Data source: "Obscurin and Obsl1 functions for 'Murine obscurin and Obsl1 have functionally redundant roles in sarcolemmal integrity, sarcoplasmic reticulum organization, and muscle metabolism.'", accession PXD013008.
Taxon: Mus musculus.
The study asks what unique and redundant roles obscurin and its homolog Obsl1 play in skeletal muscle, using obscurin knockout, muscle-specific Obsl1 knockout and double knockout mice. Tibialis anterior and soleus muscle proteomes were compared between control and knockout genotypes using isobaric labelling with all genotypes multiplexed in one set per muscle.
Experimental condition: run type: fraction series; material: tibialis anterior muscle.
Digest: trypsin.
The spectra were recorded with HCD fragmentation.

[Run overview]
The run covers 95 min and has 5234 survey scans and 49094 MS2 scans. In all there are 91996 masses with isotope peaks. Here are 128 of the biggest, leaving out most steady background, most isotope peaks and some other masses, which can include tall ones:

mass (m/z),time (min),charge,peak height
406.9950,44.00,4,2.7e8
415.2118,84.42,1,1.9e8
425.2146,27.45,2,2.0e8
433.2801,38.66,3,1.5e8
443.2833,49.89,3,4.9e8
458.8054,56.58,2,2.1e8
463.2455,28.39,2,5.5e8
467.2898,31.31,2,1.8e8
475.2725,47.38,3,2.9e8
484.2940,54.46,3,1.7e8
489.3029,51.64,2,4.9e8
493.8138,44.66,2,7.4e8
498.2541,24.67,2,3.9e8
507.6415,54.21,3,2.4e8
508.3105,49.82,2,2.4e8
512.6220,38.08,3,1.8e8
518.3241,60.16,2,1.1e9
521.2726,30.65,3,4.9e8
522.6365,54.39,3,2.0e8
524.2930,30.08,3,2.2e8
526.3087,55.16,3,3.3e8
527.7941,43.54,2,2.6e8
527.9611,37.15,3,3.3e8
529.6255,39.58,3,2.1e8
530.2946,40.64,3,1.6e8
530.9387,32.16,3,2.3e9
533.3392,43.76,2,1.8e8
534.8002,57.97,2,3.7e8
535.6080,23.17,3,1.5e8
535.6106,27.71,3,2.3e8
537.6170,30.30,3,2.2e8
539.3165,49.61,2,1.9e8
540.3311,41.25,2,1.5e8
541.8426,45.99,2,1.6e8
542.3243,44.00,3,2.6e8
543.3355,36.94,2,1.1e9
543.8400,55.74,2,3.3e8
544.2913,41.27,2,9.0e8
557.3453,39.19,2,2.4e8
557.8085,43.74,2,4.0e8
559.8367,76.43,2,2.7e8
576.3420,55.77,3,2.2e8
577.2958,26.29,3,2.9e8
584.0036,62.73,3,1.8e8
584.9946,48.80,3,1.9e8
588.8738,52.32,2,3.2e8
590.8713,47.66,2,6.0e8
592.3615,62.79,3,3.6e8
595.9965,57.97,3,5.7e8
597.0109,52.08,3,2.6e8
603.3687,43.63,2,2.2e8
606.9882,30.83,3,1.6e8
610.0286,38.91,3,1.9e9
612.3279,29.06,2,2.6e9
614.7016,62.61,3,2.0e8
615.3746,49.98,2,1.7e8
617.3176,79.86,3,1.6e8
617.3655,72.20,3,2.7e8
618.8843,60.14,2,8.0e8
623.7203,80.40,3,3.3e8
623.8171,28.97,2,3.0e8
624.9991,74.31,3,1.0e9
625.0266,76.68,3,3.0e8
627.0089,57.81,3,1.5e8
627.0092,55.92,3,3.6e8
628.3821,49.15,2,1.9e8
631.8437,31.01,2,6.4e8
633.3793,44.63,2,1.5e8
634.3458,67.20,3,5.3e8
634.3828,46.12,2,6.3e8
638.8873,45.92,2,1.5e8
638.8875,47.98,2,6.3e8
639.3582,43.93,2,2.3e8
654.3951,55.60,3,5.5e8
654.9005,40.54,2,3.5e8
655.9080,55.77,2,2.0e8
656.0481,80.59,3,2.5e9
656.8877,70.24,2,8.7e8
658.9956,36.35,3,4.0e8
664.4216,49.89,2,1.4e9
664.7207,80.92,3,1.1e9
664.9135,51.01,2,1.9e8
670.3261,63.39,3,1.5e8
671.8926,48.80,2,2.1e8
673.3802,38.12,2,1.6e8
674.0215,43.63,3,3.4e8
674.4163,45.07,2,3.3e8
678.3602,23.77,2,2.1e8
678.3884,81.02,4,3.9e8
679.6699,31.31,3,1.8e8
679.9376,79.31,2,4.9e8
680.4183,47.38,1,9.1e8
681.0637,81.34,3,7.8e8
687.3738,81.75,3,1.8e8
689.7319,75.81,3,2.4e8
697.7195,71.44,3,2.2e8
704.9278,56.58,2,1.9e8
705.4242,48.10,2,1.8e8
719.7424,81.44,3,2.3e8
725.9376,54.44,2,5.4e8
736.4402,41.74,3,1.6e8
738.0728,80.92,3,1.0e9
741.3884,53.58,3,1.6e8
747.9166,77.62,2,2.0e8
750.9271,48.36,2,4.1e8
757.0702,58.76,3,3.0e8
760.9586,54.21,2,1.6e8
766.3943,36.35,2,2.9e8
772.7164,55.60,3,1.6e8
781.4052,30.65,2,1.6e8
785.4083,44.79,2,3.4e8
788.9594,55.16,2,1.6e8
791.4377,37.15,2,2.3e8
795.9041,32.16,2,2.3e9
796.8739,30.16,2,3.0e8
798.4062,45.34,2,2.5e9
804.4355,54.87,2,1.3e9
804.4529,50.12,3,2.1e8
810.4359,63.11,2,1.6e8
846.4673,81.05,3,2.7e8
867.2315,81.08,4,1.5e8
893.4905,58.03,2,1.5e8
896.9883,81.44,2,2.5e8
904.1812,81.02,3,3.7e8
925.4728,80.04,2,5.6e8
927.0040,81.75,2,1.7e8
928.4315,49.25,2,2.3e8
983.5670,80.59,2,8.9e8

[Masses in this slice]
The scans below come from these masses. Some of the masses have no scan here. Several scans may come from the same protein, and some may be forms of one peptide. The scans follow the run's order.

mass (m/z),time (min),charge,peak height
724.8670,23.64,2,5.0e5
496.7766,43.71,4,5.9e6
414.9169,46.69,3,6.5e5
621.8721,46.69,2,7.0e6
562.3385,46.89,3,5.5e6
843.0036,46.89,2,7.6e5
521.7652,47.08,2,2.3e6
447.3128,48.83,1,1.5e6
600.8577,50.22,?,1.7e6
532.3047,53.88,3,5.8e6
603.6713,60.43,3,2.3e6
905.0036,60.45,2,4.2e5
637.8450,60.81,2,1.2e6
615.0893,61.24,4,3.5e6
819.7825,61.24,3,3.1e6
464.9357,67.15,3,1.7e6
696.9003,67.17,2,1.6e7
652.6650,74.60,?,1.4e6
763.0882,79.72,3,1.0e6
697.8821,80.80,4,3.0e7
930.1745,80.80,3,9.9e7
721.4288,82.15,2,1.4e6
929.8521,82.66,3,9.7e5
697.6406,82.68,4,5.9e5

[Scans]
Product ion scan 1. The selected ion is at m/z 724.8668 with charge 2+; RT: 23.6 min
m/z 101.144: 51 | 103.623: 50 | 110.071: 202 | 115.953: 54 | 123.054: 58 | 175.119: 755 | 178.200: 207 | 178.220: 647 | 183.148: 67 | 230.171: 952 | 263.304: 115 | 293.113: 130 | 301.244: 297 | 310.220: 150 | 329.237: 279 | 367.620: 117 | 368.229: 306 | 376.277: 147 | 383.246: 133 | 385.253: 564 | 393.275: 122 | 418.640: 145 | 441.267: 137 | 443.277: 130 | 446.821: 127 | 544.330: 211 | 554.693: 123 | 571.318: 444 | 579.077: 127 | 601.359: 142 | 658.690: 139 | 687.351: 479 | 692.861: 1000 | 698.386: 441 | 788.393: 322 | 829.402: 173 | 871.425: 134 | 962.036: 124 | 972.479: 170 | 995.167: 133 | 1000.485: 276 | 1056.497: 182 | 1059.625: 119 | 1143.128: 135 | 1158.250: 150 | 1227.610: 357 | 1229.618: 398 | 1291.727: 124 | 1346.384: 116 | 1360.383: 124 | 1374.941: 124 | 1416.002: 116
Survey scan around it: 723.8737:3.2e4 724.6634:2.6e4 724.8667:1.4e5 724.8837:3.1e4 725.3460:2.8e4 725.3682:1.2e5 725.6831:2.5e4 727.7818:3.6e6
Labelled peaks:
mz,ion
175.12,y1
385.25,y3
329.24,b1
443.28,b2
687.35,b4
788.39,b5
368.23,y3-17
871.43,b6-64
301.24,a1
544.33,a3
692.86,prec-64^2
230.17,tag ion
Likeliest peptide: (tmt)-VNEDTM(ox)EPLR [firm]

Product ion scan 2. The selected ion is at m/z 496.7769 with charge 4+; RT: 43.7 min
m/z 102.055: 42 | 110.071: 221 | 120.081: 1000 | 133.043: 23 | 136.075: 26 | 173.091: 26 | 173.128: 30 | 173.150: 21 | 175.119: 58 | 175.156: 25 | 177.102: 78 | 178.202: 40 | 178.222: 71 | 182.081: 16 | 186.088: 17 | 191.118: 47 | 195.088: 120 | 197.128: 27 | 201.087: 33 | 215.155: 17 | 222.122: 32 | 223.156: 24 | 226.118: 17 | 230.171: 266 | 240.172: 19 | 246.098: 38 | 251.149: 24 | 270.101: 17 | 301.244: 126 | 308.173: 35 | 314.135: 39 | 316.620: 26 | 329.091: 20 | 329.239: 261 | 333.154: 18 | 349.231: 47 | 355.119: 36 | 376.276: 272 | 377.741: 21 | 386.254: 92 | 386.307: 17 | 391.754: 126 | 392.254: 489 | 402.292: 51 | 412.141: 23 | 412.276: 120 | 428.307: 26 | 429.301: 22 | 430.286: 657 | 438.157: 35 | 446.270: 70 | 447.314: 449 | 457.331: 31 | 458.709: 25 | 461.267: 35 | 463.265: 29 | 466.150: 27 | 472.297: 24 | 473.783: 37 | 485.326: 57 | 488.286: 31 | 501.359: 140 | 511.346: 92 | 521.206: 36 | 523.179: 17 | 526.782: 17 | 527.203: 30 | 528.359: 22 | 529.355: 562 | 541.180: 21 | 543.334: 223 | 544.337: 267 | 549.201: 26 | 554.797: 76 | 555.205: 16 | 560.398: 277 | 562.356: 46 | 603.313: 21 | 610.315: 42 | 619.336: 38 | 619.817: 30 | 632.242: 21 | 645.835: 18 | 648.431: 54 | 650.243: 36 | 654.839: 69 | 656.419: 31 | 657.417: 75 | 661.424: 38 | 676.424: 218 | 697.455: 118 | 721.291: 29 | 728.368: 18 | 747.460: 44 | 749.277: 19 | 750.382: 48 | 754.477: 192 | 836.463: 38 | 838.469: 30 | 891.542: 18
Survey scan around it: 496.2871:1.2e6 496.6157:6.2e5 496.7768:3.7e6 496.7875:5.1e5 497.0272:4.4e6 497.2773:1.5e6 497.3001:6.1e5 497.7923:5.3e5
Labelled peaks:
mz,ion
376.28,y1
447.31,y2
560.40,y3
697.46,y4
349.23,y4^2
754.48,y5
377.74,y5^2
891.54,y6
446.27,y6^2
554.80,y8^2
654.84,y10^2
728.37,y11^2
329.24,b1
430.29,b2
529.36,b3
676.42,b4
747.46,b5
429.30,y2-18
610.32,y9-18^2
645.84,y10-18^2
412.28,b2-18
511.35,b3-18
301.24,a1
402.29,a2
501.36,a3
648.43,a4
173.09,int. AE-28
195.09,int. HG
201.09,int. AE
223.16,int. HL-28
251.15,int. HL
308.17,int. GHL
355.12,int. GC(cam)H
412.14,int. GC(cam)HG
102.06,imm(E)
110.07,imm(H)
120.08,imm(F)
133.04,imm(C(cam))
230.17,tag ion
Likeliest peptide: (tmt)-VTVFAEGC(cam)HGHLAK(tmt) [firm]

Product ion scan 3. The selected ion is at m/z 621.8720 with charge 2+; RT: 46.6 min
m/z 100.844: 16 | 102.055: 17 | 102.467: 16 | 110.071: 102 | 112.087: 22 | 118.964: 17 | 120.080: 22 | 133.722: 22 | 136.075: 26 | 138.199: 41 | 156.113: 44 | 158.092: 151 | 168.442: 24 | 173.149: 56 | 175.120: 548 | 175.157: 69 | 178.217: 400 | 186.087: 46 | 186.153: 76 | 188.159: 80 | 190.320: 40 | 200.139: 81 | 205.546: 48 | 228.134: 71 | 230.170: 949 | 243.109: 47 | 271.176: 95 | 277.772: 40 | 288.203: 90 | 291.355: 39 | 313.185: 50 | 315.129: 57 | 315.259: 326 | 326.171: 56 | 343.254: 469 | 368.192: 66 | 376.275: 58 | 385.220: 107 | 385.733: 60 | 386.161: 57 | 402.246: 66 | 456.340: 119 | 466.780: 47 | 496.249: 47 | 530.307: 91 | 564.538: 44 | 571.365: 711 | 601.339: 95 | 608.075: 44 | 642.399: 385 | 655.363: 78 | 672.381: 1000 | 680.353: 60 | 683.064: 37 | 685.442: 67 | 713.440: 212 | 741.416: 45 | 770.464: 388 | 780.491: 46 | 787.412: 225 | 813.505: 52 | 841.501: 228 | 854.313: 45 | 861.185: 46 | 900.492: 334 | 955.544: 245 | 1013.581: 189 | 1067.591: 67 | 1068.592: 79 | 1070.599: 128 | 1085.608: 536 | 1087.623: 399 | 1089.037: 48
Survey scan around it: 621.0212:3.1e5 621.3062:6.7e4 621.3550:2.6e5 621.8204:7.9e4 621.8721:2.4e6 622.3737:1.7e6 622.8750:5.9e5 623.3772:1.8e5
Labelled peaks:
mz,ion
175.12,y1
288.20,y2
402.25,y3
530.31,y5
601.34,y6
672.38,y7
787.41,y8
900.49,y9
343.25,b1
456.34,b2
571.37,b3
642.40,b4
713.44,b5
770.46,b6
841.50,b7
955.54,b8
158.09,y1-17
271.18,y2-17
385.22,y3-17
315.26,a1
685.44,a5
813.51,a7
186.09,int. AN
200.14,int. NL-28
228.13,int. NL
243.11,int. GAN
315.13,int. DAAG
112.09,imm(R-17)
230.17,tag ion
Likeliest peptide: (tmt)-LLDAAGANLR [firm]

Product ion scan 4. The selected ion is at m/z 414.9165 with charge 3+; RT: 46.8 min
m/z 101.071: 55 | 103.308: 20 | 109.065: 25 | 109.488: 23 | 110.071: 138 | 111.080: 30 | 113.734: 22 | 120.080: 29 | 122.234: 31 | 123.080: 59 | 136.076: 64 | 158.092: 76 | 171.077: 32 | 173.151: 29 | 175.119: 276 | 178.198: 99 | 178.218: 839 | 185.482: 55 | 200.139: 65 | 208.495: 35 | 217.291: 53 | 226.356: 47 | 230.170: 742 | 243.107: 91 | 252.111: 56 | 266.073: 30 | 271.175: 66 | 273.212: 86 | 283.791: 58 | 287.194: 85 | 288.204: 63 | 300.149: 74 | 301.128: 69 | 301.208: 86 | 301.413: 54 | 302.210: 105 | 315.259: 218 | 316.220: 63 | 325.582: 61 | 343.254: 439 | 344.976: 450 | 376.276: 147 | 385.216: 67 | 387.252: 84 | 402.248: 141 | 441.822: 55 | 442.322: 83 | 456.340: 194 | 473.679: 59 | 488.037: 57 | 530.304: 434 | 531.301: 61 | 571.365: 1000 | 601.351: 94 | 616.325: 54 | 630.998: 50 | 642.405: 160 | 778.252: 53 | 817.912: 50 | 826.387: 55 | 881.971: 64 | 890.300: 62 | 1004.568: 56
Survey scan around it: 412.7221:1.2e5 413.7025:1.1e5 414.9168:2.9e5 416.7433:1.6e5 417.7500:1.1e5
Same neutral mass as scan 3, at another charge and at about the same time. Recurring here: that scan's b2, b3, b4, y1, y2, y3, y5 and y6.
Labelled peaks:
mz,ion
175.12,y1
288.20,y2
402.25,y3
530.30,y5
601.35,y6
343.25,b1
456.34,b2
571.37,b3
642.41,b4
158.09,y1-17
271.18,y2-17
385.22,y3-17
315.26,a1
243.11,int. GAN
230.17,tag ion
Likeliest peptide: (tmt)-LLDAAGANLR [firm]

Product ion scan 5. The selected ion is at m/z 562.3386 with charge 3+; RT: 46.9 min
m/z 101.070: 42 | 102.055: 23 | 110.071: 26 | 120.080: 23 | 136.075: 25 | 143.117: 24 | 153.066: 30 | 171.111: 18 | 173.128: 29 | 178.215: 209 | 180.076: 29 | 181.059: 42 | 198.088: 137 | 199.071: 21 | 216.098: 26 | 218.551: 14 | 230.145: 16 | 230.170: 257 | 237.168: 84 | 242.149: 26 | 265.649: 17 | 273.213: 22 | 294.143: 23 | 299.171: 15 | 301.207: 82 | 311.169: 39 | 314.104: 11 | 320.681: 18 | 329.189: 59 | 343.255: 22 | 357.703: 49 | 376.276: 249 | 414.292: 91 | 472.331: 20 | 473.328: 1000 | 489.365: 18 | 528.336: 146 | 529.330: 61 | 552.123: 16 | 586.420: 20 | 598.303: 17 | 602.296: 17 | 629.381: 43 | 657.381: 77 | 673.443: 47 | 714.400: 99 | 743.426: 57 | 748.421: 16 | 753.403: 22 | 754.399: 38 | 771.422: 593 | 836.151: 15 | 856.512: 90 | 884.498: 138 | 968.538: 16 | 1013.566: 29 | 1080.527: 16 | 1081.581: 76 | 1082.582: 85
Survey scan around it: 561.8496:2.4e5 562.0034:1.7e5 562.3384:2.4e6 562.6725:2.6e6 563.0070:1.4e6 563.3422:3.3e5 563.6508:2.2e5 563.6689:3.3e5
Labelled peaks:
mz,ion
376.28,y1
473.33,y2
237.17,y2^2
673.44,y4
301.21,b1
414.29,b2
528.34,b3
657.38,b4
714.40,b5
771.42,b6
884.50,b7
753.40,b6-18
754.40,b6-17
1081.58,b9-18
273.21,a1
629.38,a4
743.43,a6
856.51,a7
143.12,int. GL-28
171.11,int. GL
198.09,int. QS-18
216.10,int. QS
242.15,int. LQ
299.17,int. GLQ
101.07,imm(Q)
102.06,imm(E)
230.17,tag ion
1082.58,b9-18 iso1
Likeliest peptide: (tmt)-ALNEGGLQSIPK(tmt) [firm]

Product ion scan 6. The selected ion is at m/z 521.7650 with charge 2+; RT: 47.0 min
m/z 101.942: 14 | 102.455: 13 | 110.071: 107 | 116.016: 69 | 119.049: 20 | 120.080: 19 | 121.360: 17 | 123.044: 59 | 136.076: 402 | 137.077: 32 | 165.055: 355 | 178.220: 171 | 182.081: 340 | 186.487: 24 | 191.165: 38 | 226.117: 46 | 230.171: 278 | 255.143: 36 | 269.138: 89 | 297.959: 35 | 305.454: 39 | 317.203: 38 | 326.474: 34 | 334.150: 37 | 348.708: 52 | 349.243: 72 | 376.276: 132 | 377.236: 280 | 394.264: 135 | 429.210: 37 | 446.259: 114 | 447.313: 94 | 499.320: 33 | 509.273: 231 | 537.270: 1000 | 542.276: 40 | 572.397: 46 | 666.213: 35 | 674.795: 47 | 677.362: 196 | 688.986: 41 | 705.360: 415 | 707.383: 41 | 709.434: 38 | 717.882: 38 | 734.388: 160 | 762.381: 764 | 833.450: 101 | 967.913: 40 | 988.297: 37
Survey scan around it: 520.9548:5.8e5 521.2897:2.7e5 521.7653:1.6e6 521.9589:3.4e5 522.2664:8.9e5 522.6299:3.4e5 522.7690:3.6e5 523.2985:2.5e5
Labelled peaks:
mz,ion
182.08,y1
377.24,b1
537.27,b2
705.36,b4
762.38,b5
349.24,a1
509.27,a2
677.36,a4
734.39,a5
226.12,int. PAG
120.08,imm(F)
136.08,imm(Y)
230.17,tag ion
137.08,imm(Y) iso1
Likeliest peptide: (tmt)-FC(cam)PAGVY [good]

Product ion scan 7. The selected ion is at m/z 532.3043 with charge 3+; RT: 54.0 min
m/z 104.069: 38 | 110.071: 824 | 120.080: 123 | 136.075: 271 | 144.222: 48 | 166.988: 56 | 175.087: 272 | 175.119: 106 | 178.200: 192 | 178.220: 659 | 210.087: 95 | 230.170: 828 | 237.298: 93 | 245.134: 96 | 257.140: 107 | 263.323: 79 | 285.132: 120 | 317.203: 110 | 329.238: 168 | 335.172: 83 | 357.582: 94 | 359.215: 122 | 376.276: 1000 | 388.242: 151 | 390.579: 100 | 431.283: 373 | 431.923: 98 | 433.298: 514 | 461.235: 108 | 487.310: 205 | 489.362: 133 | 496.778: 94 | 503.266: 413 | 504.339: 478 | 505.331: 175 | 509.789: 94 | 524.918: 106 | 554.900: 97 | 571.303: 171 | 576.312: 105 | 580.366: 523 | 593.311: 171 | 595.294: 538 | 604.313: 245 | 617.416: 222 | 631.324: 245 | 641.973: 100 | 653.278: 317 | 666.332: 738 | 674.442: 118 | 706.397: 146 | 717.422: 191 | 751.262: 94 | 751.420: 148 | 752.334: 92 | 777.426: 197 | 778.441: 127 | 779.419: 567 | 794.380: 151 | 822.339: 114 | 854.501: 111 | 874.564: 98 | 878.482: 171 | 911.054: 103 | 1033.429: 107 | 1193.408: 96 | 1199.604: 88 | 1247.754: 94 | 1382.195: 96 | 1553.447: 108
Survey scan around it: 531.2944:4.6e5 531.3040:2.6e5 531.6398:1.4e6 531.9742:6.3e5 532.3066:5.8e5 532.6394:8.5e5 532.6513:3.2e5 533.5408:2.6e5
Labelled peaks:
mz,ion
376.28,y1
433.30,y2
580.37,y3
717.42,y4
359.22,y4^2
317.20,b1
595.29,b3
666.33,b4
779.42,b5
878.48,b6
751.42,a5
110.07,imm(H)
120.08,imm(F)
136.08,imm(Y)
230.17,tag ion
Likeliest peptide: (tmt)-SYDALVHFGK(tmt) [firm]

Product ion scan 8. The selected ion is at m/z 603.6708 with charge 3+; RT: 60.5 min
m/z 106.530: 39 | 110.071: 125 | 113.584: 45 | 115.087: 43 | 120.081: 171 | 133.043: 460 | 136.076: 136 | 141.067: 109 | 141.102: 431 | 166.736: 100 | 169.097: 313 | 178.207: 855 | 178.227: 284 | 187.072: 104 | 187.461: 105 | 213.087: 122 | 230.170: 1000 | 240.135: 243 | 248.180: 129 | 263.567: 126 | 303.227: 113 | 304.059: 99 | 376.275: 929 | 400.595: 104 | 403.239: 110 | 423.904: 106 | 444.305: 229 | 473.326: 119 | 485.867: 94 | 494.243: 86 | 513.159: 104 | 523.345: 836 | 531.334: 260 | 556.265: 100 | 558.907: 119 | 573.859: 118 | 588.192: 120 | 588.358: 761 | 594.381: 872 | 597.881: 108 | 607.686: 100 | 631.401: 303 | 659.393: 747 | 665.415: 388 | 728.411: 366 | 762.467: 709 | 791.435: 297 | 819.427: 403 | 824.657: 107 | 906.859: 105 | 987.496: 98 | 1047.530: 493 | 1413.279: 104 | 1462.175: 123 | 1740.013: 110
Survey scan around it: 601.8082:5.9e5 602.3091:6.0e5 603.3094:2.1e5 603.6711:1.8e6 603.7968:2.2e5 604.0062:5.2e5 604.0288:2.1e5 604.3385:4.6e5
Labelled peaks:
mz,ion
376.28,y1
523.35,y2
594.38,y3
665.42,y4
762.47,y5
444.31,b2
531.33,b3
588.36,b4
659.39,b5
819.43,b6
1047.53,b8
303.23,a1
631.40,a5
141.10,int. PA-28
169.10,int. PA
213.09,int. DP
240.14,int. PAA
120.08,imm(F)
133.04,imm(C(cam))
230.17,tag ion
Likeliest peptide: (tmt)-TLSGAC(cam)LDPAAFK(tmt) [firm]

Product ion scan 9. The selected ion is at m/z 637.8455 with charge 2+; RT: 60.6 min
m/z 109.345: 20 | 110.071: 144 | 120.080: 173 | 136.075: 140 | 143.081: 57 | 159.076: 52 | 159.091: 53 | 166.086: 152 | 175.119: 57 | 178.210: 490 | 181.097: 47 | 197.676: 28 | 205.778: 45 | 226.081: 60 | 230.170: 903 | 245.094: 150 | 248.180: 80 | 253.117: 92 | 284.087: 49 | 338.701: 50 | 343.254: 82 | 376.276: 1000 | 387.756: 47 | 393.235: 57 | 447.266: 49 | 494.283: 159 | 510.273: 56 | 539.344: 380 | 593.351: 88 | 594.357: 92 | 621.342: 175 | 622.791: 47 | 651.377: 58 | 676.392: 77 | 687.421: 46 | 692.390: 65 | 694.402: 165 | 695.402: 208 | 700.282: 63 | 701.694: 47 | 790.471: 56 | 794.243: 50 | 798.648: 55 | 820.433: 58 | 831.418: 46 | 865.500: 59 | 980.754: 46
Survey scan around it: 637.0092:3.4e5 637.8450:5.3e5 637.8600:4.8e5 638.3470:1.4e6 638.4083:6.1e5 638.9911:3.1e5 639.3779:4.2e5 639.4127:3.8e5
Labelled peaks:
mz,ion
166.09,y1
253.12,y2
393.24,b1
494.28,b2
593.35,b3
694.40,b4
676.39,b4-18
120.08,imm(F)
136.08,imm(Y)
230.17,tag ion
Likeliest peptide: (tmt)-YTVTLGGTSF [firm]

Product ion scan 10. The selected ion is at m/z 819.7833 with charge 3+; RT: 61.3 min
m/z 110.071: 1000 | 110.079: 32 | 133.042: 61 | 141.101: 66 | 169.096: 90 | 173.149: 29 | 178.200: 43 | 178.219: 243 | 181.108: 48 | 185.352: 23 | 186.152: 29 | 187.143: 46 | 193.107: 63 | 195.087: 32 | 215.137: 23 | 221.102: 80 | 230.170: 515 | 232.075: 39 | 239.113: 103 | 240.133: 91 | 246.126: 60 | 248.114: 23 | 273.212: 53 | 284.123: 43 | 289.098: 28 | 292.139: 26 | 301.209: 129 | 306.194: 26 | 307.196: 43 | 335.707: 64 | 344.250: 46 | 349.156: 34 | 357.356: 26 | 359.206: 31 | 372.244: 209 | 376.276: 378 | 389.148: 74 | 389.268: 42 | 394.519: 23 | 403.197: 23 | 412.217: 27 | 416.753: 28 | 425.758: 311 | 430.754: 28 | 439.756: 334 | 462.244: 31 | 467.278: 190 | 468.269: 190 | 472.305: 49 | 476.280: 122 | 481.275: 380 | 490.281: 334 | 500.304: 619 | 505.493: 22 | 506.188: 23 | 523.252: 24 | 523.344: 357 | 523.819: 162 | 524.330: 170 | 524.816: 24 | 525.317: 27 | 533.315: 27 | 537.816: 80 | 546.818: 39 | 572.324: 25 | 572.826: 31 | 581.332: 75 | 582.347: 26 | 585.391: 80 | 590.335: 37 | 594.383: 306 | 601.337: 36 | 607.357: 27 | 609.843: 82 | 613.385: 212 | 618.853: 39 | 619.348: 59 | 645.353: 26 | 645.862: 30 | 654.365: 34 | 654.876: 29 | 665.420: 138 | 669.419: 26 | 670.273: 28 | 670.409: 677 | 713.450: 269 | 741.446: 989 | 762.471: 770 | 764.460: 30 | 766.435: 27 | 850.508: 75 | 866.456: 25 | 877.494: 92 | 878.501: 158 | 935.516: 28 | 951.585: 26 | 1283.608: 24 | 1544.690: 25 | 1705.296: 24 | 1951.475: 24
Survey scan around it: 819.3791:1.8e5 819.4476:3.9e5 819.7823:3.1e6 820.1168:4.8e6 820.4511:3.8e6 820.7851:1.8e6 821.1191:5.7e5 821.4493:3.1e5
Compared with scan 8, this peptide measures about 648.34 Da heavier. Shared peaks include that scan's y1, y2, y3, y4 and y5.
Labelled peaks:
mz,ion
376.28,y1
523.34,y2
594.38,y3
665.42,y4
762.47,y5
877.49,y6
301.21,b1
372.24,b2
500.30,b3
613.39,b4
670.41,b5
741.45,b6
878.50,b7
439.76,b7^2
490.28,b8^2
546.82,b9^2
590.34,b10^2
618.85,b11^2
654.37,b12^2
430.75,b7-18^2
481.28,b8-18^2
537.82,b9-18^2
581.33,b10-18^2
609.84,b11-18^2
645.35,b12-18^2
645.86,b12-17^2
273.21,a1
344.25,a2
472.31,a3
585.39,a4
713.45,a6
850.51,a7
141.10,int. PA-28
169.10,int. PA
187.14,int. TL-28
215.14,int. TL
221.10,int. HT-18
232.08,int. AC(cam)
239.11,int. HT
240.13,int. PAA
284.12,int. DPA
289.10,int. GAC(cam)
389.15,int. C(cam)LD
110.07,imm(H)
133.04,imm(C(cam))
230.17,tag ion
Likeliest peptide: (tmt)-AAQIGAHTLSGAC(cam)LDPAAFK(tmt) [firm]

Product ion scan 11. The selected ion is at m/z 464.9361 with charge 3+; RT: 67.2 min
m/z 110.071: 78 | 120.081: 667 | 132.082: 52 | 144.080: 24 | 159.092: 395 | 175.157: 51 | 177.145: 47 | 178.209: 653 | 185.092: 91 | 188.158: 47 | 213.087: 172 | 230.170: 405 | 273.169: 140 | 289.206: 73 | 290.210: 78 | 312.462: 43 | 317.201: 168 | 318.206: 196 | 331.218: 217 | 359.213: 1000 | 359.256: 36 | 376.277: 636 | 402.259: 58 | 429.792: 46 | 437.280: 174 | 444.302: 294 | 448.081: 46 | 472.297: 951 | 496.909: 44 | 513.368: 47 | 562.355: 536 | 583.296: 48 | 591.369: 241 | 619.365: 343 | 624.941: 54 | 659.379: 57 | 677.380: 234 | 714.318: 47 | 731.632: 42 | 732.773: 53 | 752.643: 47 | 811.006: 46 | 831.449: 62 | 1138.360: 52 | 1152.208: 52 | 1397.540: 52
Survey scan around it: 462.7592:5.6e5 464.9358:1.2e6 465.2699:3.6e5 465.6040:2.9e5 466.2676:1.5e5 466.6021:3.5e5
Labelled peaks:
mz,ion
376.28,y1
562.36,y2
677.38,y3
359.21,b1
472.30,b2
619.37,b3
831.45,b5
273.17,y2-17^2
331.22,a1
444.30,a2
591.37,a3
185.09,int. PD-28
213.09,int. PD
120.08,imm(F)
159.09,imm(W)
230.17,tag ion
Likeliest peptide: (tmt)-ELFPDWK(tmt) [firm]

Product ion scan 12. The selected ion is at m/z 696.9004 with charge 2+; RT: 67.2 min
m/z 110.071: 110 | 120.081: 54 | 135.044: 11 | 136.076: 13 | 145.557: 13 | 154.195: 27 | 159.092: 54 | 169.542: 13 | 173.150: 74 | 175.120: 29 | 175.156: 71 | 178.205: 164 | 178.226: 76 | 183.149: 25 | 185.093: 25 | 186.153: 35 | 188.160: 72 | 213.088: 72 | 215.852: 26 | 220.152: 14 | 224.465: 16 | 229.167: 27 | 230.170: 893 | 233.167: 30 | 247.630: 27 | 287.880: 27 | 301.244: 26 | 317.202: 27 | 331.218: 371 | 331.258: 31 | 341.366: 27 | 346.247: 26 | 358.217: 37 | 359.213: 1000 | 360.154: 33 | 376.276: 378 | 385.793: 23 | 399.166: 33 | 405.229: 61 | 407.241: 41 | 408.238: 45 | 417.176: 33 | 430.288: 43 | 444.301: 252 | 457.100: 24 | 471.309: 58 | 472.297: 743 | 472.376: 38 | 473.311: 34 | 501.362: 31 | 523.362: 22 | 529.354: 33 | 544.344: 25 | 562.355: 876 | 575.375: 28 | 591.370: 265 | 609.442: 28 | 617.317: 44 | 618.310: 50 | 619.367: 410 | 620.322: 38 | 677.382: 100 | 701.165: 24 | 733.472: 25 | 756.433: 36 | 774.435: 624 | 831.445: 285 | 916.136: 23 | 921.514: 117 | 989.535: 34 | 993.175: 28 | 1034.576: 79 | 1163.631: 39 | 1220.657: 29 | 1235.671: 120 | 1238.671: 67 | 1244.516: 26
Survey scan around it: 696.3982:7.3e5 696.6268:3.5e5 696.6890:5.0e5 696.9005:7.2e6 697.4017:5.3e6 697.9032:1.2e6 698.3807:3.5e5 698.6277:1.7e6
Same neutral mass as scan 11, at another charge and at about the same time. The peaks in common include that scan's b1, b2, b3, b5, y1, y2 and y3.
Labelled peaks:
mz,ion
376.28,y1
562.36,y2
677.38,y3
774.44,y4
359.21,b1
472.30,b2
619.37,b3
831.45,b5
544.34,y2-18
331.22,a1
444.30,a2
591.37,a3
185.09,int. PD-28
213.09,int. PD
360.15,int. FPD
399.17,int. PDW
120.08,imm(F)
159.09,imm(W)
230.17,tag ion
Likeliest peptide: (tmt)-ELFPDWK(tmt) [firm]

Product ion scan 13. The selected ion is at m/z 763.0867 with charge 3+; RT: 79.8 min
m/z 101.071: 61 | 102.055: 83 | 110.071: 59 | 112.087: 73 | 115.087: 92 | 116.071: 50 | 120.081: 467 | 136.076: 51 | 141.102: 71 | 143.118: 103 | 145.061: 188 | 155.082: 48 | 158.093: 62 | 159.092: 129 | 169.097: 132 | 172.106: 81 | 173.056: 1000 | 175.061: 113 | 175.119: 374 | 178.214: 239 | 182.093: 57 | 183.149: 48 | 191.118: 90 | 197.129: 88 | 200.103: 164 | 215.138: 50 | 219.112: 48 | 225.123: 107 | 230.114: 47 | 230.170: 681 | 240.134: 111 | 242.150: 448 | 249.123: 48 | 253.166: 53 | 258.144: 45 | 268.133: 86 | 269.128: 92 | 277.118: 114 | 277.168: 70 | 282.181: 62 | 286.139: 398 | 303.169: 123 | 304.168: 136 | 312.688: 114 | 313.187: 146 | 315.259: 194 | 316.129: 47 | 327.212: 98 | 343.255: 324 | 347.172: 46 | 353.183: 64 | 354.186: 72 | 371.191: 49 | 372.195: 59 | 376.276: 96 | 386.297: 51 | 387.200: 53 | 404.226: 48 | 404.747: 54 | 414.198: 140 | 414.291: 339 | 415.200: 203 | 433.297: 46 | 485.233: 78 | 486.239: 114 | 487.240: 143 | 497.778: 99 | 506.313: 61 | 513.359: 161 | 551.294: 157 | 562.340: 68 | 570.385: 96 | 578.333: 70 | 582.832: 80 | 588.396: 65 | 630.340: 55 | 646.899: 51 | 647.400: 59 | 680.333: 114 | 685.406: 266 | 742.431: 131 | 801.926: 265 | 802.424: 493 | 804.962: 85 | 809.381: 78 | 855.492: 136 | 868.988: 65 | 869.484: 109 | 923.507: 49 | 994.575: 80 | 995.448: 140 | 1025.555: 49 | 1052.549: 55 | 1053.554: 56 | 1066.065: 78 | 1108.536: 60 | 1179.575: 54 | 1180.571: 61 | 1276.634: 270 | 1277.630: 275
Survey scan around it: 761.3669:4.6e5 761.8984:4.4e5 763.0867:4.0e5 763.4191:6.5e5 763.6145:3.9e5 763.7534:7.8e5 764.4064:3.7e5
Labelled peaks:
mz,ion
175.12,y1
404.23,y3
551.29,y4
680.33,y5
809.38,y6
995.45,y7
1108.54,y8
1179.58,y9
1276.63,y10
801.93,y13^2
343.26,b1
414.29,b2
513.36,b3
570.39,b4
685.41,b5
742.43,b6
506.31,b8^2
646.90,b11^2
868.99,b14^2
158.09,y1-17
387.20,y3-17
994.58,b8-17
315.26,a1
386.30,a2
282.18,int. PAI
286.14,int. N(deam)GL
327.21,int. GLR
101.07,imm(Q)
102.06,imm(E)
112.09,imm(R-17)
120.08,imm(F)
159.09,imm(W)
230.17,tag ion
647.40,b11^2 iso1
802.42,y13^2 iso1
869.48,b14^2 iso1
1180.57,y9 iso1
1277.63,y10 iso1
Likeliest peptide: (tmt)-LAVGN(deam)GLRPAIWEEFTQR [firm]

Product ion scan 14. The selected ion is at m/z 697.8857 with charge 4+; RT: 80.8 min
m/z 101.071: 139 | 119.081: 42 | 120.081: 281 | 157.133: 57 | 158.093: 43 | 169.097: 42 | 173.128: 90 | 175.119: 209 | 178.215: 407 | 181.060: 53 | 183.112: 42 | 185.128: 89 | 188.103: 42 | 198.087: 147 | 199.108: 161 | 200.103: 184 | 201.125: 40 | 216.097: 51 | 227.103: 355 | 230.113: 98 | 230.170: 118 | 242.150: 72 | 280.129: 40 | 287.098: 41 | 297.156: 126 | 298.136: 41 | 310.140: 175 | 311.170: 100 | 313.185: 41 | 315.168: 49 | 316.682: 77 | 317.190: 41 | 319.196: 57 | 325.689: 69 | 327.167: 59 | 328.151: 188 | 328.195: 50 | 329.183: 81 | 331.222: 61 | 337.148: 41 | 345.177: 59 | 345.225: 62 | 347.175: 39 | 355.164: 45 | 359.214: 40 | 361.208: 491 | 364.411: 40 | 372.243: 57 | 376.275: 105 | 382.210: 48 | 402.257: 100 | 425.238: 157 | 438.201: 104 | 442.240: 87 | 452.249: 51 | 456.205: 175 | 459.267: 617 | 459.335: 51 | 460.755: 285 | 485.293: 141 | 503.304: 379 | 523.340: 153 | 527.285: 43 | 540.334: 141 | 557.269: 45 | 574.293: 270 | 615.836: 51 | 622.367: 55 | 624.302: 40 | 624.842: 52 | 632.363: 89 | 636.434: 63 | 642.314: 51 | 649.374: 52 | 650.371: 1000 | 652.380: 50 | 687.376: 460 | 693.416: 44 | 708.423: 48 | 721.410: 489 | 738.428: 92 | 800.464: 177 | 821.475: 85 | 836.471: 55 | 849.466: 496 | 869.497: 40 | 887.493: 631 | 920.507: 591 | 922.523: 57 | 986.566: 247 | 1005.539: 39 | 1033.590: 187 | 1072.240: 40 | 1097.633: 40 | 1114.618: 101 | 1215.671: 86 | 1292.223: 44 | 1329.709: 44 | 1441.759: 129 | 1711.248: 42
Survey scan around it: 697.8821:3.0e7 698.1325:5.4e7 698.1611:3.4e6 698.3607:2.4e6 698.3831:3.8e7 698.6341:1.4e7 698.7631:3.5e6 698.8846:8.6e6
Labelled peaks:
mz,ion
175.12,y1
345.23,y3
459.27,y4
574.29,y5
687.38,y6
800.46,y7
887.49,y8
986.57,y9
1114.62,y10
1215.67,y11
1441.76,y13
331.22,b1
402.26,b2
503.30,b3
650.37,b4
721.41,b5
849.47,b6
920.51,b7
1033.59,b8
158.09,y1-17
328.20,y3-17
442.24,y4-17
557.27,y5-17
869.50,y8-18
485.29,b3-18
632.36,b4-18
693.42,a5
821.48,a6
157.13,int. AL-28
173.13,int. SI-28
183.11,int. SI-18
185.13,int. AL
188.10,int. QS-28
198.09,int. QS-18
199.11,int. PE-28
200.10,int. AQ
201.13,int. SI
216.10,int. QS
227.10,int. PE
230.11,int. TQ
242.15,int. LQ
287.10,int. DNG
297.16,int. QSV-18
310.14,int. PET-18
311.17,int. LQS-18
313.19,int. QAL
315.17,int. QSV
328.15,int. PET
329.18,int. LQS
347.18,int. FAQ
642.31,int. PETQVS
101.07,imm(Q)
120.08,imm(F)
230.17,tag ion
Likeliest peptide: (tmt)-TATFAQALQSVPETQVSILDNGLR [good]

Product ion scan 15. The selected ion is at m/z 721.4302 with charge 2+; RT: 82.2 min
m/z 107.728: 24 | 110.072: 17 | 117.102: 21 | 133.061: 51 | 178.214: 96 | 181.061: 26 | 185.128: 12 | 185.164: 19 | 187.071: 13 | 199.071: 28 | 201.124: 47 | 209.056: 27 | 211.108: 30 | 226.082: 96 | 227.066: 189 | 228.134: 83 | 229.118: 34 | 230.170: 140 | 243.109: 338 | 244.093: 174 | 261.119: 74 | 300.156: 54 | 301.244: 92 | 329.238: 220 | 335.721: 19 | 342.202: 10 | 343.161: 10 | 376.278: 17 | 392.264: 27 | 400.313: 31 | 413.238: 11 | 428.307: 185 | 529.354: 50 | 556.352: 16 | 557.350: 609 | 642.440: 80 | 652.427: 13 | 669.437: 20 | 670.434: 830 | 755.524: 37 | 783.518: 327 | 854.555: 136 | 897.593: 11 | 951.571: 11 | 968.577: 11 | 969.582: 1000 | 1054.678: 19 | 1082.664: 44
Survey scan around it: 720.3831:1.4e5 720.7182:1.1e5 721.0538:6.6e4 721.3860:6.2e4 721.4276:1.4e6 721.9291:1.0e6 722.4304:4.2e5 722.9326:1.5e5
Labelled peaks:
mz,ion
133.06,y1
261.12,y2
329.24,b1
428.31,b2
557.35,b3
670.43,b4
783.52,b5
854.56,b6
969.58,b7
1082.66,b8
243.11,y2-18
244.09,y2-17
343.16,y3-17
652.43,b4-18
951.57,b7-18
301.24,a1
400.31,a2
529.35,a3
642.44,a4
755.52,a5
185.13,int. LA
187.07,int. AD
201.12,int. VE-28
211.11,int. VE-18
228.13,int. VQ
229.12,int. VE
300.16,int. LAD
342.20,int. VEL
413.24,int. LLAD
230.17,tag ion
Likeliest peptide: (tmt)-VVELLADIVQN [firm]

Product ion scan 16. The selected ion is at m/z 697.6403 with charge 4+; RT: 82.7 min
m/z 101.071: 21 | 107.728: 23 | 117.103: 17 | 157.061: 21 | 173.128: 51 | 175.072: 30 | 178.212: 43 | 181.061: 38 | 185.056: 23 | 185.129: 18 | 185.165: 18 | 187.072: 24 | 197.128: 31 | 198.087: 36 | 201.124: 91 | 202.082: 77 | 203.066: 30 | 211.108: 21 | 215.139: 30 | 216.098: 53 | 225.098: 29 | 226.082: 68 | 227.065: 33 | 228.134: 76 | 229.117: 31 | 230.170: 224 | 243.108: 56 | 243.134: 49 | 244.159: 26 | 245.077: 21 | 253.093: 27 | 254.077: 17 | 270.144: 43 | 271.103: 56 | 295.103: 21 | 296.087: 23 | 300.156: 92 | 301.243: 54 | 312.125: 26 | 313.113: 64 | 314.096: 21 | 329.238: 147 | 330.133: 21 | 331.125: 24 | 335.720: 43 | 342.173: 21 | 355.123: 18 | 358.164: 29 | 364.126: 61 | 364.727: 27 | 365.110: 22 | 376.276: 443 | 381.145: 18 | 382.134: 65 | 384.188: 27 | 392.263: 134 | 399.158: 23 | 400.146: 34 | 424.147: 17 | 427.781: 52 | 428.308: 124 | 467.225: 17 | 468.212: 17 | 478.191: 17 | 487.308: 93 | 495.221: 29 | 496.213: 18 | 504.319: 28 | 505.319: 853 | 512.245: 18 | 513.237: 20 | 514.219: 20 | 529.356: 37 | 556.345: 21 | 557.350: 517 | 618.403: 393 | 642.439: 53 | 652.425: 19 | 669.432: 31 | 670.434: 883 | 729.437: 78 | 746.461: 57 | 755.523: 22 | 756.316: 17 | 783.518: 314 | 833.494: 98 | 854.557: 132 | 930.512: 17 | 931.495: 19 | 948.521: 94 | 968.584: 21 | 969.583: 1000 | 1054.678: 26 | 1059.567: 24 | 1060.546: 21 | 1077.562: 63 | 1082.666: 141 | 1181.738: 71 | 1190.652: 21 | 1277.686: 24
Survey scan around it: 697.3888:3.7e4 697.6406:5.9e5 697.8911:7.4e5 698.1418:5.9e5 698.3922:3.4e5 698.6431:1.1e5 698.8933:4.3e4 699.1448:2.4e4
Against scan 15, this peptide measures about 1345.69 Da heavier. The peaks in common include scan 15's b1, b2, b3, b4, b5, b6, b7 and b8.
Labelled peaks:
mz,ion
376.28,y1
505.32,y2
618.40,y3
746.46,y4
833.49,y5
948.52,y6
1077.56,y7
1190.65,y8
1277.69,y9
1059.57,y17^2
329.24,b1
428.31,b2
557.35,b3
670.43,b4
783.52,b5
854.56,b6
969.58,b7
1082.67,b8
1181.74,b9
487.31,y2-18
244.16,y2-18^2
729.44,y4-17
364.73,y4-18^2
930.51,y6-18
931.50,y6-17
1060.55,y7-17
652.43,b4-18
301.24,a1
529.36,a3
642.44,a4
755.52,a5
1054.68,a8
157.06,int. SS-18
173.13,int. SL-28
175.07,int. SS
185.06,int. DS-18
185.13,int. LA
187.07,int. AD
198.09,int. SQ-18
201.12,int. SL
202.08,int. NS
203.07,int. DS
211.11,int. VE-18
215.14,int. EL-28
216.10,int. SQ
227.07,int. ED-18
228.13,int. VQ
229.12,int. VE
243.11,int. QN
243.13,int. EL
245.08,int. ED
300.16,int. LAD
313.11,int. DSQ-18
331.13,int. DSQ
358.16,int. LED
101.07,imm(Q)
230.17,tag ion
Likeliest peptide: (tmt)-VVELLADIVQNSSLEDSQIEK(tmt) [firm]

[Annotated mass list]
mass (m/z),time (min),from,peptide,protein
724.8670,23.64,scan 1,(tmt)-VNEDTM(ox)EPLR,Slc27a1
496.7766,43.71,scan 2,(tmt)-VTVFAEGC(cam)HGHLAK(tmt),Etfdh
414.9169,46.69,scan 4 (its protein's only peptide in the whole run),(tmt)-LLDAAGANLR,Grhpr (rests on one peptide)
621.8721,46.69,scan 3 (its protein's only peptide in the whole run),(tmt)-LLDAAGANLR,Grhpr (rests on one peptide)
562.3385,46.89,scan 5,(tmt)-ALNEGGLQSIPK(tmt),Etfdh
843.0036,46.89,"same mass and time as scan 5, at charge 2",(tmt)-ALNEGGLQSIPK(tmt),Etfdh
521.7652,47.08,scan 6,(tmt)-FC(cam)PAGVY,Etfdh
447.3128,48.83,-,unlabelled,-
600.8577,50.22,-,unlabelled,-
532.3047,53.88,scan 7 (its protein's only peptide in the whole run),(tmt)-SYDALVHFGK(tmt),Reep1 (rests on one peptide)
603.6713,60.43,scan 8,(tmt)-TLSGAC(cam)LDPAAFK(tmt),Etfdh
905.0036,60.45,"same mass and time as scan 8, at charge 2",(tmt)-TLSGAC(cam)LDPAAFK(tmt),Etfdh
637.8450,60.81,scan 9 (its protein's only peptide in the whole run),(tmt)-YTVTLGGTSF,Fam210a (rests on one peptide)
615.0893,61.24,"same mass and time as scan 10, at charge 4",(tmt)-AAQIGAHTLSGAC(cam)LDPAAFK(tmt),Etfdh
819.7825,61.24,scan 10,(tmt)-AAQIGAHTLSGAC(cam)LDPAAFK(tmt),Etfdh
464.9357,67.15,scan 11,(tmt)-ELFPDWK(tmt),Etfdh
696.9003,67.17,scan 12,(tmt)-ELFPDWK(tmt),Etfdh
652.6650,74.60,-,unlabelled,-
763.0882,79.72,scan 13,(tmt)-LAVGN(deam)GLRPAIWEEFTQR,Slc27a1
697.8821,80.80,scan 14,(tmt)-TATFAQALQSVPETQVSILDNGLR,Uqcrc1
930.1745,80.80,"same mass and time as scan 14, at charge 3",(tmt)-TATFAQALQSVPETQVSILDNGLR,Uqcrc1
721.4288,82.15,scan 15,(tmt)-VVELLADIVQN,Uqcrc1
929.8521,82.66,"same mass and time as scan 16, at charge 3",(tmt)-VVELLADIVQNSSLEDSQIEK(tmt),Uqcrc1
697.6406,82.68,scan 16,(tmt)-VVELLADIVQNSSLEDSQIEK(tmt),Uqcrc1

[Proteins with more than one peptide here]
- Scans 1 and 13: 2 peptides of Long-chain fatty acid transport protein 1 (Slc27a1, Q60714). These scans cover residues 360-377 and 424-433 of its 646 residues.
- Scans 2, 5, 6, 8, 10, 11 and 12: 6 peptides of Electron transfer flavoprotein-ubiquinone oxidoreductase, mitochondrial (Etfdh, Q921G7). These scans cover residues 105-131, 240-253, 364-375 and 559-565 of its 616 residues.
- Scans 14, 15 and 16: 3 peptides of Cytochrome b-c1 complex subunit 1, mitochondrial (Uqcrc1, Q9CZ13). These scans cover residues 35-58 and 143-163 of its 480 residues.